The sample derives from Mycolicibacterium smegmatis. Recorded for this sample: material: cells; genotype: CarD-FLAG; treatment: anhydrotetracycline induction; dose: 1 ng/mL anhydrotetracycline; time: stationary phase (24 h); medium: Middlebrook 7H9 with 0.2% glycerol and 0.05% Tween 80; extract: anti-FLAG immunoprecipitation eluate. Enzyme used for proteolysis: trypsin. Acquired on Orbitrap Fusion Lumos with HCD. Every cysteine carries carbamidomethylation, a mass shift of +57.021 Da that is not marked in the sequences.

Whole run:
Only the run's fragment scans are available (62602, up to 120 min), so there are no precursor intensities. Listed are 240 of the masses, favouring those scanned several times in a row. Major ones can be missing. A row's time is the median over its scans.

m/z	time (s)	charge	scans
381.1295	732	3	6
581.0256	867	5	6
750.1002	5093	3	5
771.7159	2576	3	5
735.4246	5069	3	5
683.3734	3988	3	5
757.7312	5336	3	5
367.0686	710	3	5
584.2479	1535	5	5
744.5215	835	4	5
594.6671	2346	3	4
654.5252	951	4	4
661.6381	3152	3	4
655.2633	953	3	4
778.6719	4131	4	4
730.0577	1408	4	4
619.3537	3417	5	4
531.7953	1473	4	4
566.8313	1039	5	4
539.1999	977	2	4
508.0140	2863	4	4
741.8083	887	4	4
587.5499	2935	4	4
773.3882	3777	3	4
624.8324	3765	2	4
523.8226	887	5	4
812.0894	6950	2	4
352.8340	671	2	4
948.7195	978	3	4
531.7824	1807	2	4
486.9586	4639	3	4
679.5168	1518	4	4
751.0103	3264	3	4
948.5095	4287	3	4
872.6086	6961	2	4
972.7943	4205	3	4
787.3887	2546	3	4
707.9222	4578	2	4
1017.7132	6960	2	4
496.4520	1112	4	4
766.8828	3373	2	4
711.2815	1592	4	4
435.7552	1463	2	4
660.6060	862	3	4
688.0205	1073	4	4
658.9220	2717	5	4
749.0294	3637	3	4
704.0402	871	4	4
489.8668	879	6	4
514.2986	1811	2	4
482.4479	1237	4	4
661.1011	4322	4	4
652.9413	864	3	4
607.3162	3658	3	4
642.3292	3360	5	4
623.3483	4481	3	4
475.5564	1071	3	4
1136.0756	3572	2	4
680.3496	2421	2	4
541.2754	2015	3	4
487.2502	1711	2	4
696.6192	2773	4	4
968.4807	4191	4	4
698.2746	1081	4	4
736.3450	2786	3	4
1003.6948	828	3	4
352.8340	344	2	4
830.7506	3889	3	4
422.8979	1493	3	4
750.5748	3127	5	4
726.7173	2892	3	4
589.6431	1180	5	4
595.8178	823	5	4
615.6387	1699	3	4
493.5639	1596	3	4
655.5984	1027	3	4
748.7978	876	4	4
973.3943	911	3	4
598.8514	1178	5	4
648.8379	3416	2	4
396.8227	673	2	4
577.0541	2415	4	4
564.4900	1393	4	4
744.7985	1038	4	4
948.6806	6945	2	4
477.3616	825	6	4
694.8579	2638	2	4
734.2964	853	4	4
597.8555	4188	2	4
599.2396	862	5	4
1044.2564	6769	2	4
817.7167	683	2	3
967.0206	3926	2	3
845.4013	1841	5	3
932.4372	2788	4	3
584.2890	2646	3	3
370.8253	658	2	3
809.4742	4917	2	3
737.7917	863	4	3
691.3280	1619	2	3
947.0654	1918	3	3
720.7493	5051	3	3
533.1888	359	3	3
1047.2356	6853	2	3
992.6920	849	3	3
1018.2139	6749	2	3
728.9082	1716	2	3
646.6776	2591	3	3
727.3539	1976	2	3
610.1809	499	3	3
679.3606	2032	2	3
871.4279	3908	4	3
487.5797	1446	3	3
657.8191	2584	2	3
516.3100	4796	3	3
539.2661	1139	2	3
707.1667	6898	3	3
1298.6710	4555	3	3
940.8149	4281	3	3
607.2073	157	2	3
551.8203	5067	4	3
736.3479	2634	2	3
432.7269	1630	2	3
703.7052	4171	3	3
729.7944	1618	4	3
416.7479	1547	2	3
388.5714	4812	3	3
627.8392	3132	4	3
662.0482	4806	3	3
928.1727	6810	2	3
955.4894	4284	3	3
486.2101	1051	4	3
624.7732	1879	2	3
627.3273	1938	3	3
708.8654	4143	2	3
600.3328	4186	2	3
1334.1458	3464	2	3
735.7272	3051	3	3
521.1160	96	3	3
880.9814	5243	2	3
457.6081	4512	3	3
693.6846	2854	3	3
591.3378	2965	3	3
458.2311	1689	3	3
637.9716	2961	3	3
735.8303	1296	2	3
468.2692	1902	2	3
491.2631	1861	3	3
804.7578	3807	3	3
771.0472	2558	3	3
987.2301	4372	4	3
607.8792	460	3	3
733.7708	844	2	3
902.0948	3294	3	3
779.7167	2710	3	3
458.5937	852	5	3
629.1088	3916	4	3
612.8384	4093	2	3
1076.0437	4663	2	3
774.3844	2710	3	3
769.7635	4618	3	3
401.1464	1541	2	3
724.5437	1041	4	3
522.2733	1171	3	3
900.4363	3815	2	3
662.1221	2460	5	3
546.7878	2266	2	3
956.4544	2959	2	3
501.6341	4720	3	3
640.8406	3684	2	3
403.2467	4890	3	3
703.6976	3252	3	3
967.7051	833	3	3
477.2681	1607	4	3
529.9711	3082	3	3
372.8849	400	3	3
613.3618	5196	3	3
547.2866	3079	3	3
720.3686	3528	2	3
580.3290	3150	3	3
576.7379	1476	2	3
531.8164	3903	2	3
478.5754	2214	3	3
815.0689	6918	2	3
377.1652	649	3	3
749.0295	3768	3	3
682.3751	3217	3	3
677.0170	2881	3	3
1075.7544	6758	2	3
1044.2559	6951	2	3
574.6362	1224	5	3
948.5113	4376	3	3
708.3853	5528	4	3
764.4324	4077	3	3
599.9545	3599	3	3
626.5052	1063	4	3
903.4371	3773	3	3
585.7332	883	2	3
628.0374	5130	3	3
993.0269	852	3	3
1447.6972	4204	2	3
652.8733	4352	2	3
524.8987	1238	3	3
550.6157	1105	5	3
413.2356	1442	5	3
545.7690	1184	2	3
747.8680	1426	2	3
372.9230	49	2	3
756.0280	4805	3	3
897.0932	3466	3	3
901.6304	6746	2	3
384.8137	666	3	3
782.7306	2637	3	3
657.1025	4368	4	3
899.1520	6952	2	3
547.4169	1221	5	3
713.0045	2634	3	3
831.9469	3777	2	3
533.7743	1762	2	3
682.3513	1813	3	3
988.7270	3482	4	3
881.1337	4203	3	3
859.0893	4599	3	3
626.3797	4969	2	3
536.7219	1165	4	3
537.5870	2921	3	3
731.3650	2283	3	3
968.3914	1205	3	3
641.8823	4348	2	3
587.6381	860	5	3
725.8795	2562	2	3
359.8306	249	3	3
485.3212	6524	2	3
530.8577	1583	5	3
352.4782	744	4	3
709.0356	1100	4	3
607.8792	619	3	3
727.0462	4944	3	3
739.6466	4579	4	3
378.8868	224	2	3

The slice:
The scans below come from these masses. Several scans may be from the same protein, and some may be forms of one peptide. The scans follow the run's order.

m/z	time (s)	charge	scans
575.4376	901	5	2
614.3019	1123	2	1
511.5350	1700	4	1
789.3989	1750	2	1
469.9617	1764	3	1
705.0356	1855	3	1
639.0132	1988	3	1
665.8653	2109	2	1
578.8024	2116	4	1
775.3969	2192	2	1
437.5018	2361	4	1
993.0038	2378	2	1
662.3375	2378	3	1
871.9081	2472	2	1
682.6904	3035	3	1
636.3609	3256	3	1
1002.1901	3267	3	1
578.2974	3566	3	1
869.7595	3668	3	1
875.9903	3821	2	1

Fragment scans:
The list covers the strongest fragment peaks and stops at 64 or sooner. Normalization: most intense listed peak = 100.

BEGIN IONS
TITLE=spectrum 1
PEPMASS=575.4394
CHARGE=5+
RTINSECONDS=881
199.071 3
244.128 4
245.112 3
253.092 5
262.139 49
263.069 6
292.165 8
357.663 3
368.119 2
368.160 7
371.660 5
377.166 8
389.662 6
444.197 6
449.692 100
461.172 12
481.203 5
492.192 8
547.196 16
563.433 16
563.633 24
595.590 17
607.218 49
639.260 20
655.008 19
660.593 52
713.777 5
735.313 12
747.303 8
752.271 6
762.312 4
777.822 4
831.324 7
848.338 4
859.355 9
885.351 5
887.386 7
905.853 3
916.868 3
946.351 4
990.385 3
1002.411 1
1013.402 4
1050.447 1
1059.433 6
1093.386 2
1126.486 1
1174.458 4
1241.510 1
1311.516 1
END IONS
Fragment annotation: -
Hits: no confident match

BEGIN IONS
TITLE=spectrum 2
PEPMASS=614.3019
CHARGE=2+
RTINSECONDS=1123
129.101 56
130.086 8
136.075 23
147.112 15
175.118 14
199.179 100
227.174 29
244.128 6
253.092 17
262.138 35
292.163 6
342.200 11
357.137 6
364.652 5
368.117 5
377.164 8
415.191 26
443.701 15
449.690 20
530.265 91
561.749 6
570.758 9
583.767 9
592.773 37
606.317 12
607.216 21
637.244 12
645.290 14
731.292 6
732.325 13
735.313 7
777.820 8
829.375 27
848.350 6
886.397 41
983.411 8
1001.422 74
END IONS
Fragment annotation:
* 175.118 = y1
* 199.179 = a2
* 227.174 = b2
* 342.200 = b3
* 357.137 = internal DGPS
* 415.191 = y8++
* 443.701 = y9++
* 530.265 = y5
* 645.290 = y6
* 732.325 = y7
* 829.375 = y8
* 886.397 = y9
* 983.411 = y10-H2O
* 1001.422 = y10
Hits:
#1 LIDGPSDPNSGR	0.99
Protein: Alpha/beta hydrolase fold (MSMEG_2777, A0QW20)

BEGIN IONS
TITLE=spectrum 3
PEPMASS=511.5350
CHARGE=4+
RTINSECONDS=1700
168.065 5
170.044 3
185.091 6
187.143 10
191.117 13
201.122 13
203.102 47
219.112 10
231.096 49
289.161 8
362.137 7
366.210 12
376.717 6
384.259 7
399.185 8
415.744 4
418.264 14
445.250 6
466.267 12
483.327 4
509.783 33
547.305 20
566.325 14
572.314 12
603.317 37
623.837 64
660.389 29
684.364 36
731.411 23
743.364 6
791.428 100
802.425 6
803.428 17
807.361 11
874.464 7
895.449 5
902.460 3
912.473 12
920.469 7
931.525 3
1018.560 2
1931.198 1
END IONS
Fragment annotation:
* 201.122 = internal LS
* 289.161 = y3
* 366.210 = y8++
* 384.259 = b4
* 415.744 = y9++
* 445.250 = y5
* 466.267 = y10++
* 509.783 = y11++
* 566.325 = y12++
* 603.317 = y7
* 623.837 = y13++
* 684.364 = b7
* 731.411 = y8
* 791.428 = b16-NH3++
* 895.449 = b9-NH3
* 912.473 = b9
* 931.525 = y10
* 1018.560 = y11
Hits:
#1 KLAAENGIDLSTVKGTGVGGR	0.99
Protein: Dihydrolipoamide acetyltransferase component of pyruvate dehydrogenase complex (sucB, I7GD73)
Probably co-isolated: TEMLETGLK/2 at m/z 511.27, with b2 231.096, b3 362.137, y4 418.264, y5 547.305, y6 660.389, y8 920.469

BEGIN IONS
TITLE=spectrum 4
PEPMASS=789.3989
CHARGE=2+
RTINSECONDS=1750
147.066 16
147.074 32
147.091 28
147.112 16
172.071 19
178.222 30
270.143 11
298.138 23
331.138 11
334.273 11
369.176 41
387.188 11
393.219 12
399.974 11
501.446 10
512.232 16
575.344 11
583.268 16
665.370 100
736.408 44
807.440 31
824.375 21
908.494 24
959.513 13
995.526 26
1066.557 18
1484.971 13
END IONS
Fragment annotation:
* 298.138 = internal PAE
* 369.176 = internal APAE
* 512.232 = b5
* 583.268 = b6
* 665.370 = y7
* 736.408 = y8
* 807.440 = y9
* 824.375 = b9-H2O
* 908.494 = y10
* 995.526 = y11
* 1066.557 = y12
Hits:
#1 [+42.0106]-TAPAEASTAAPGAPAPR	0.90
Protein: Sulfate transport system permease protein CysT (cysT, A0R0W6)

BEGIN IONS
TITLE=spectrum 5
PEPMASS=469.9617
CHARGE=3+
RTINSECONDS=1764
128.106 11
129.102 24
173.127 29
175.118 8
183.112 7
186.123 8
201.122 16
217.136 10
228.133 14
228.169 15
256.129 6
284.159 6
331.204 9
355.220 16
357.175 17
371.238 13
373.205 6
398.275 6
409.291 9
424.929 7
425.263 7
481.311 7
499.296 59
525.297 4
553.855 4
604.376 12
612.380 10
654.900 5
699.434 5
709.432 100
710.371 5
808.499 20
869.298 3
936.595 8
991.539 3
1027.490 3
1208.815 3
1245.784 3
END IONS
Fragment annotation:
* 173.127 = a2
* 175.118 = y1
* 183.112 = b2-H2O
* 186.123 = y3++
* 201.122 = b2
* 228.169 = internal VK
* 284.159 = b3-H2O
* 355.220 = y7++
* 371.238 = y3
* 373.205 = b4
* 398.275 = internal AVKV
* 499.296 = y5
* 553.855 = y11++
* 604.376 = y12++
* 612.380 = y6
* 654.900 = y13++
* 699.434 = b7
* 709.432 = y7
* 808.499 = y8
* 936.595 = y9
Hits:
#1 VTTAVKVPIGAPVR	0.99
Protein: FHA domain-containing protein FhaB (fhaB, A0QNG6)

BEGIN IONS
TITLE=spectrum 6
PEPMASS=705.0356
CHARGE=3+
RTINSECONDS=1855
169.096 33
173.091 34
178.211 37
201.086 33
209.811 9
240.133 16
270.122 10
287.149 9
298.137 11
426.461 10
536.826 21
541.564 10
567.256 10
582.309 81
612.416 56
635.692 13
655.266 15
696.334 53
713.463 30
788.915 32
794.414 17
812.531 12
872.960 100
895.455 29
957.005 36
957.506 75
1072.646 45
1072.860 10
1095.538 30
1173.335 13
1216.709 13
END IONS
Fragment annotation:
* 169.096 = internal PA
* 173.091 = a2
* 201.086 = b2
* 240.133 = internal APA
* 298.137 = b3
* 536.826 = y9++
* 612.416 = y5
* 713.463 = y6
* 788.915 = y15++
* 812.531 = y7
* 872.960 = y17++
* 957.005 = y19++
* 957.506 = y19++ M+1
* 1072.646 = y9
* 1216.709 = y11
Hits:
#1 AEPAPAASSDGSPYVTPLVRK	0.90
Protein: Dihydrolipoamide acetyltransferase component of pyruvate dehydrogenase complex (sucB, I7GD73)

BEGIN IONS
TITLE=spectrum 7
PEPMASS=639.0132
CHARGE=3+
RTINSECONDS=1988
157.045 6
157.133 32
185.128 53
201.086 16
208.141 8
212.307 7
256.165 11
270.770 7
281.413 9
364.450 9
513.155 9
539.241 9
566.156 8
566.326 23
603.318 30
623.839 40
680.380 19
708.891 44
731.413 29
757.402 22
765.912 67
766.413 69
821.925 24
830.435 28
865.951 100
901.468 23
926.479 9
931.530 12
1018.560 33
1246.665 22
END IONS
Compared with scan 3, the neutral mass is about 128.09 Da lighter. Recurring here: that scan's y7, y8, y10, y11, y12++ and y13++. Shifted by that mass: that scan's b4 to 256.165 (b3 here).
Fragment annotation:
* 157.133 = a2
* 185.128 = b2
* 201.086 = internal AE
* 256.165 = b3
* 539.241 = b6-NH3
* 566.326 = y12++
* 603.318 = y7
* 623.839 = y13++
* 680.380 = y14++
* 708.891 = y15++
* 731.413 = y8
* 757.402 = y16-NH3++
* 765.912 = y16++
* 766.413 = y16++ M+1
* 821.925 = y17-NH3++
* 830.435 = y17++
* 865.951 = y18++
* 901.468 = y19++
* 931.530 = y10
* 1018.560 = y11
* 1246.665 = y13
Hits:
#1 LAAENGIDLSTVKGTGVGGR	0.99
Protein: Dihydrolipoamide acetyltransferase component of pyruvate dehydrogenase complex (sucB, I7GD73)

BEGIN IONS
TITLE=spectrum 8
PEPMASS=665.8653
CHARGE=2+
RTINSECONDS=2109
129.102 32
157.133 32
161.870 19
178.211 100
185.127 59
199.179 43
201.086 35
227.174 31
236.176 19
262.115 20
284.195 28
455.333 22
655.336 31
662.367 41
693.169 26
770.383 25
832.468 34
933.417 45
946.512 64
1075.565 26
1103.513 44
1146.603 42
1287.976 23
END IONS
Fragment annotation:
* 129.102 = y1-H2O
* 157.133 = a2
* 185.127 = b2
* 662.367 = y6
* 832.468 = y8
* 946.512 = y9
* 1075.565 = y10
* 1146.603 = y11
Hits:
#1 LAAENGIDLSTVK	0.90
Protein: Dihydrolipoamide acetyltransferase component of pyruvate dehydrogenase complex (sucB, I7GD73)

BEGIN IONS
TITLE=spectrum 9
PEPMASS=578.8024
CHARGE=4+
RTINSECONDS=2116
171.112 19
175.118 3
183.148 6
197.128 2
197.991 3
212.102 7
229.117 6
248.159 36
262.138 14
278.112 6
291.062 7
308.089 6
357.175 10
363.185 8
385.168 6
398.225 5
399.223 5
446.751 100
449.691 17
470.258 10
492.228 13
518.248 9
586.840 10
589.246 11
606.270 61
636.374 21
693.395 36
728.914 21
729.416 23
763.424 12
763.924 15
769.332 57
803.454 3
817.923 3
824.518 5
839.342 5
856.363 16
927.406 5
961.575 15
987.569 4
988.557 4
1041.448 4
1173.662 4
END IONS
Fragment annotation:
* 171.112 = b2
* 212.102 = internal PN
* 229.117 = internal ID
* 248.159 = y2
* 278.112 = internal YN
* 363.185 = y3
* 385.168 = y6++
* 399.223 = b4
* 470.258 = b5
* 492.228 = y4
* 586.840 = b11++
* 589.246 = y5-NH3
* 606.270 = y5
* 636.374 = b12++
* 693.395 = b13++
* 728.914 = b14++
* 729.416 = b14++ M+1
* 763.424 = b15-H2O++
* 763.924 = b15-H2O++ M+1
* 769.332 = y6
* 824.518 = b8
* 839.342 = y7-NH3
* 856.363 = y7
* 927.406 = y8
* 961.575 = b9
* 1041.448 = y9
Hits:
#1 AVIDALKIHPNVNASYNEDTK	0.99
Protein: Dihydrolipoamide acetyltransferase component of pyruvate dehydrogenase complex (sucB, I7GD73)

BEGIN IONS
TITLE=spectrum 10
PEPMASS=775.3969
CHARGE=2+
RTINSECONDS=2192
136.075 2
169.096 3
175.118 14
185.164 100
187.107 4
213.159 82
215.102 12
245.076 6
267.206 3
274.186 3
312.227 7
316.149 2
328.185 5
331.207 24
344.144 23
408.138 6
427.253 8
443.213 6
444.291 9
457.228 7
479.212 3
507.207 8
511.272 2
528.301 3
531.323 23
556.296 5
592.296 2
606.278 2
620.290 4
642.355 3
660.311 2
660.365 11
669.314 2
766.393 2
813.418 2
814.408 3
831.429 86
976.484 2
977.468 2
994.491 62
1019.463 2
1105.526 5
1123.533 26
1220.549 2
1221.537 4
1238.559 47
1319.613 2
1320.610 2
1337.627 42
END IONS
Fragment annotation:
* 136.075 = Y immonium
* 175.118 = y1
* 185.164 = a2
* 187.107 = internal VD-CO
* 213.159 = b2
* 215.102 = internal VD
* 245.076 = internal DE
* 274.186 = y2
* 312.227 = b3
* 328.185 = internal IVD
* 331.207 = y3
* 344.144 = internal VDE
* 408.138 = internal DEY
* 427.253 = b4
* 444.291 = y4
* 457.228 = internal IVDE
* 507.207 = internal VDEY
* 528.301 = a5
* 531.323 = y5
* 556.296 = b5
* 642.355 = y6-H2O
* 660.311 = y12-H2O++
* 660.365 = y6
* 669.314 = y12++
* 766.393 = precursor-H2O++
* 813.418 = y8-H2O
* 814.408 = y8-NH3
* 831.429 = y8
* 976.484 = y9-H2O
* 977.468 = y9-NH3
* 994.491 = y9
* 1019.463 = b9
* 1105.526 = y10-H2O
* 1123.533 = y10
* 1220.549 = y11-H2O
* 1221.537 = y11-NH3
* 1238.559 = y11
* 1319.613 = y12-H2O
* 1320.610 = y12-NH3
* 1337.627 = y12
Hits:
#1 VIVDEYGNESIGVR	0.99
Protein: Dihydrolipoamide acetyltransferase component of pyruvate dehydrogenase complex (sucB, I7GD73)

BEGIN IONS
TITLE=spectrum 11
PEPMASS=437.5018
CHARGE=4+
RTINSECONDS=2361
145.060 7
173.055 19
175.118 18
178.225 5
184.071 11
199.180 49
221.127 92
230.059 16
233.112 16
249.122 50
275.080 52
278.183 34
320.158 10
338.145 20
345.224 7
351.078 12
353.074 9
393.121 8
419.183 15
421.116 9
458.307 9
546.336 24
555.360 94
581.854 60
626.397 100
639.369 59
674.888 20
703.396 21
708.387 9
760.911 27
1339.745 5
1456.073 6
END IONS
Fragment annotation:
* 175.118 = y1
* 199.180 = a2
* 546.336 = y9++
* 581.854 = y10++
* 639.369 = y11++
* 674.888 = y12++
* 703.396 = y13++
* 760.911 = y14++
Hits:
#1 LIDGADAGRFLTTIKR	0.90
Protein: Dihydrolipoamide acetyltransferase component of pyruvate dehydrogenase complex (sucB, I7GD73)

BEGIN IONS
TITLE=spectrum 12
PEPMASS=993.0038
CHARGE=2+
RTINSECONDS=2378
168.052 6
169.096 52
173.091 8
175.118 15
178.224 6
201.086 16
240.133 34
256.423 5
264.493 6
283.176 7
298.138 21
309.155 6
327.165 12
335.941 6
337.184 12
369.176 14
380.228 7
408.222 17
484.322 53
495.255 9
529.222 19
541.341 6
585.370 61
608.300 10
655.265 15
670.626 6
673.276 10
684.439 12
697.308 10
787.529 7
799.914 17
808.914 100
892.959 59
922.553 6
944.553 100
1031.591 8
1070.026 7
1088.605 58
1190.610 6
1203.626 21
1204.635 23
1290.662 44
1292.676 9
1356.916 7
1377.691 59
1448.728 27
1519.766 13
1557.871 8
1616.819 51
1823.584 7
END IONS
Against scan 6, this peptide measures about 128.09 Da lighter. Shared peaks include that scan's b2 and b3. Shifted by that mass: scan 6's y5 to 484.322 (y4 here), y6 to 585.370 (y5 here), y7 to 684.439 (y6 here), y9 to 944.553 (y8 here), y11 to 1088.605 (y10 here).
Fragment annotation:
* 169.096 = internal PA
* 173.091 = a2
* 175.118 = y1
* 201.086 = b2
* 240.133 = internal APA
* 298.138 = b3
* 327.165 = internal PAAS
* 337.184 = internal PAPA
* 369.176 = b4
* 408.222 = internal PAPAA
* 484.322 = y4
* 495.255 = internal PAPAAS
* 529.222 = internal PAASSD
* 585.370 = y5
* 608.300 = b7
* 684.439 = y6
* 799.914 = y16-H2O++
* 808.914 = y16++
* 892.959 = y18++
* 944.553 = y8
* 1031.591 = y9
* 1088.605 = y10
* 1203.626 = y11
* 1204.635 = y11 M+1
* 1290.662 = y12
* 1377.691 = y13
* 1448.728 = y14
* 1519.766 = y15
* 1616.819 = y16
Hits:
#1 AEPAPAASSDGSPYVTPLVR	0.99
Protein: Dihydrolipoamide acetyltransferase component of pyruvate dehydrogenase complex (sucB, I7GD73)

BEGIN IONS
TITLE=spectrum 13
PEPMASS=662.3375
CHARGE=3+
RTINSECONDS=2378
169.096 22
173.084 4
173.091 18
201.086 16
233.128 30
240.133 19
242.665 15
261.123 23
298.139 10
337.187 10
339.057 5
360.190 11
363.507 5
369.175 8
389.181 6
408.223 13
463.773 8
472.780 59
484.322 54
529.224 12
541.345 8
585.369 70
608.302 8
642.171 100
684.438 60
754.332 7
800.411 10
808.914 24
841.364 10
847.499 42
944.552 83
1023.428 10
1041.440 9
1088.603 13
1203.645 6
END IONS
The same neutral mass as scan 12, at another charge and at about the same time. The peaks in common include scan 12's b4, b7, y4, y5, y6, y8, y10 and y16++.
Fragment annotation:
* 169.096 = internal PA
* 173.091 = a2
* 201.086 = b2
* 233.128 = internal PY-CO
* 240.133 = internal APA
* 242.665 = y4++
* 261.123 = internal PY
* 298.139 = b3
* 337.187 = internal PAPA
* 360.190 = internal PYV
* 369.175 = b4
* 408.223 = internal PAPAA
* 463.773 = y8-H2O++
* 472.780 = y8++
* 484.322 = y4
* 529.224 = internal PAASSD
* 585.369 = y5
* 608.302 = b7
* 684.438 = y6
* 808.914 = y16++
* 847.499 = y7
* 944.552 = y8
* 1023.428 = b12-H2O
* 1041.440 = b12
* 1088.603 = y10
Hits:
#1 AEPAPAASSDGSPYVTPLVR	0.99
Protein: Dihydrolipoamide acetyltransferase component of pyruvate dehydrogenase complex (sucB, I7GD73)

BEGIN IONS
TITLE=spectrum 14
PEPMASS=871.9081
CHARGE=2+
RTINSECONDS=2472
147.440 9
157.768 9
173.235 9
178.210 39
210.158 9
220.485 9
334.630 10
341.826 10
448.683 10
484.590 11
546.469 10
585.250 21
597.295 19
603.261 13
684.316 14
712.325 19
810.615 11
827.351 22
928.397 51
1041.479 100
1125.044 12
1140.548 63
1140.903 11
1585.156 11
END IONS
Fragment annotation:
* 585.250 = b6-H2O
* 597.295 = y5
* 603.261 = b6
* 684.316 = b7-H2O
* 712.325 = y6
* 827.351 = y7
* 928.397 = y8
* 1041.479 = y9
* 1140.548 = y10
Hits:
#1 ADDSTLVLTDDYASTR	0.90
Protein: FHA domain-containing protein FhaB (fhaB, A0QNG6)

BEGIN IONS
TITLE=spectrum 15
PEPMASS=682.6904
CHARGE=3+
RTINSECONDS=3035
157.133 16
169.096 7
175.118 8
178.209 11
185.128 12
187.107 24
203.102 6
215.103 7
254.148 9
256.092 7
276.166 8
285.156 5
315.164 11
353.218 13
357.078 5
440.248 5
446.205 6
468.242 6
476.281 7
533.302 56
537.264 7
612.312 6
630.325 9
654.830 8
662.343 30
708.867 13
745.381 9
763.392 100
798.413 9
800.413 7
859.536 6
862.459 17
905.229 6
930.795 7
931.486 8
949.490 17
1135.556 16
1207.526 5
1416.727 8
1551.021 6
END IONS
Fragment annotation:
* 157.133 = a2
* 169.096 = internal PA
* 175.118 = y1
* 185.128 = b2
* 187.107 = internal SV
* 254.148 = b3-H2O
* 276.166 = y2
* 315.164 = internal SVQ
* 353.218 = b4-H2O
* 446.205 = internal SVQM
* 468.242 = internal PALGE
* 476.281 = y4
* 533.302 = y5
* 612.312 = b6-H2O
* 630.325 = b6
* 662.343 = y6
* 708.867 = y14++
* 745.381 = y7-H2O
* 763.392 = y7
* 798.413 = b8
* 862.459 = y8
* 949.490 = y9
* 1135.556 = y11
* 1416.727 = y14
Hits:
#1 AISVQMPALGESVTEGTVTR	0.99
Protein: Dihydrolipoamide acetyltransferase component of pyruvate dehydrogenase complex (sucB, I7GD73)

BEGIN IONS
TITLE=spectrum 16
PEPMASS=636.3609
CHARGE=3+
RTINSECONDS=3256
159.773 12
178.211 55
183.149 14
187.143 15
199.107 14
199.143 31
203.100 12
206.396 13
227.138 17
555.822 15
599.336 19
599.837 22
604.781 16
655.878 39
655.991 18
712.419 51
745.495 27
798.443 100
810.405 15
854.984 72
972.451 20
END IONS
Fragment annotation:
* 199.107 = b2
* 555.822 = y10++
* 599.336 = y11++
* 599.837 = y11++ M+1
* 655.878 = y12++
* 712.419 = y13++
* 798.443 = y15++
* 854.984 = y16++
Hits:
#1 TPLGDILSPLQGSPLSRR	0.90
Protein: Alpha/beta hydrolase fold (MSMEG_2777, A0QW20)

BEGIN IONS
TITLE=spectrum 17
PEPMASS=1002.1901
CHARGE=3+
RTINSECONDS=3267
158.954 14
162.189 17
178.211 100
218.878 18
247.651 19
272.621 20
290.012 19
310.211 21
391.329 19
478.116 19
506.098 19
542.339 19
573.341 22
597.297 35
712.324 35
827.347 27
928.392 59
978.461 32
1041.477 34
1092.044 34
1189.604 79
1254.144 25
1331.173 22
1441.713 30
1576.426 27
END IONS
Against scan 14, the neutral mass is about 1261.75 Da heavier. Recurring here: that scan's y5, y6, y7, y8 and y9.
Fragment annotation:
* 310.211 = b3-H2O
* 597.297 = y5
* 712.324 = y6
* 827.347 = y7
* 928.392 = y8
* 978.461 = y18++
* 1041.477 = y9
* 1189.604 = y22++
* 1441.713 = y13
Hits:
#1 ITLGNQPVLIGRADDSTLVLTDDYASTR	0.90
Protein: FHA domain-containing protein FhaB (fhaB, A0QNG6)

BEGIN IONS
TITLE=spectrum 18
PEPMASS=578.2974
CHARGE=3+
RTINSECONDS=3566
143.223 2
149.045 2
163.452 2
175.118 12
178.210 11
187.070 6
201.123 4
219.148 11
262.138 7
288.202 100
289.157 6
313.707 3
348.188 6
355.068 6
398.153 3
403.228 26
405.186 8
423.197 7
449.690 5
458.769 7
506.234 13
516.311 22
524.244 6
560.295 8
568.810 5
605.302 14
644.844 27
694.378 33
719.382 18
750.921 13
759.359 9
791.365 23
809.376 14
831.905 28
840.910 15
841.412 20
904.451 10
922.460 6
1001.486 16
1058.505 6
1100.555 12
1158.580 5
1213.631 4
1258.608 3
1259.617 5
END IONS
Fragment annotation: -
Hits: unknown
Seems to contain ions of: EGVHTVGELVARTESDLLDIR/4 at m/z 578.06, with y1 175.118, b2 187.070, y2 288.202, y3 403.228, b4 423.197, y4 516.311, b5 524.244, b8 809.376, b9 922.460

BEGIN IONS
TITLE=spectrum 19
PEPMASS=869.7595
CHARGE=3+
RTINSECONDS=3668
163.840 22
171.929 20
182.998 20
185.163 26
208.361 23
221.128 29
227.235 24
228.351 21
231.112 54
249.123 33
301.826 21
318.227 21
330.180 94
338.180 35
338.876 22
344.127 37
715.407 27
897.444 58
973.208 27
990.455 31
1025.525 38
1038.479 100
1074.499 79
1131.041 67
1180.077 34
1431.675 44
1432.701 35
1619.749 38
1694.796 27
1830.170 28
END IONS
Fragment annotation:
* 221.128 = a2
* 231.112 = b2-H2O
* 249.123 = b2
* 330.180 = b3-H2O
* 338.180 = y2
* 344.127 = internal PDM
* 897.444 = y7
* 1038.479 = y18++
* 1180.077 = y21++
* 1431.675 = y12
* 1619.749 = y14
Hits:
#1 FTVIAPDMIGMGFSDKPVAYEYR	0.90
Protein: Alpha/beta hydrolase fold (MSMEG_2777, A0QW20)

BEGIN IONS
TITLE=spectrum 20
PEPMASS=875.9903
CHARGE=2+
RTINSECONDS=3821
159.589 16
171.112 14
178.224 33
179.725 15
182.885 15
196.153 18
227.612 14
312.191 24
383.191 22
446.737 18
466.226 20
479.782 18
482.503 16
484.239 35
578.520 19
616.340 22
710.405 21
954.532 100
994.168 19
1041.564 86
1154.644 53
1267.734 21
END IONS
Fragment annotation:
* 171.112 = a2
* 312.191 = b3
* 383.191 = internal PLGD
* 466.226 = b5-H2O
* 484.239 = b5
* 616.340 = y6
* 710.405 = b7
* 954.532 = y9
* 1041.564 = y10
* 1154.644 = y11
* 1267.734 = y12
Hits:
#1 TPLGDILSPLQGSPLSR	0.90
Protein: Alpha/beta hydrolase fold (MSMEG_2777, A0QW20)

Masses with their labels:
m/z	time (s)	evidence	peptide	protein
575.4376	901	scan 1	no label	-
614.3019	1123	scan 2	LIDGPSDPNSGR	Alpha/beta hydrolase fold (A0QW20)
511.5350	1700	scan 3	KLAAENGIDLSTVKGTGVGGR	sucB
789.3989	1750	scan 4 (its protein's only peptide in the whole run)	[+42.0106]-TAPAEASTAAPGAPAPR	cysT (rests on one peptide)
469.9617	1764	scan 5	VTTAVKVPIGAPVR	fhaB
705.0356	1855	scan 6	AEPAPAASSDGSPYVTPLVRK	sucB
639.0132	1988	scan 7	LAAENGIDLSTVKGTGVGGR	sucB
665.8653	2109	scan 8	LAAENGIDLSTVK	sucB
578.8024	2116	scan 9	AVIDALKIHPNVNASYNEDTK	sucB
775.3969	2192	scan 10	VIVDEYGNESIGVR	sucB
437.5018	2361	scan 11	LIDGADAGRFLTTIKR	sucB
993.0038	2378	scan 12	AEPAPAASSDGSPYVTPLVR	sucB
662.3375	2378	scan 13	AEPAPAASSDGSPYVTPLVR	sucB
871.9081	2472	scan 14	ADDSTLVLTDDYASTR	fhaB
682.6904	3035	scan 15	AISVQMPALGESVTEGTVTR	sucB
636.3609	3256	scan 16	TPLGDILSPLQGSPLSRR	Alpha/beta hydrolase fold (A0QW20)
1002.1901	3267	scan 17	ITLGNQPVLIGRADDSTLVLTDDYASTR	fhaB
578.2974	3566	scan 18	no label	-
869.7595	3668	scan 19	FTVIAPDMIGMGFSDKPVAYEYR	Alpha/beta hydrolase fold (A0QW20)
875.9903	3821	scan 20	TPLGDILSPLQGSPLSR	Alpha/beta hydrolase fold (A0QW20)

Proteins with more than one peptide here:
- Scans 2, 16, 19 and 20: 4 peptides of Alpha/beta hydrolase fold (MSMEG_2777, A0QW20). These scans cover residues 61-83, 161-178 and 245-256 of its 304 residues.
- Scans 3, 6, 7, 8, 9, 10, 11, 12, 13 and 15: 9 peptides of Dihydrolipoamide acetyltransferase component of pyruvate dehydrogenase complex (sucB, I7GD73). These scans cover residues 2-21, 260-300, 413-433, 531-544 and 557-572 of its 585 residues.
- Scans 5, 14 and 17: 3 peptides of FHA domain-containing protein FhaB (fhaB, A0QNG6). These scans cover residues 76-103 and 132-145 of its 155 residues.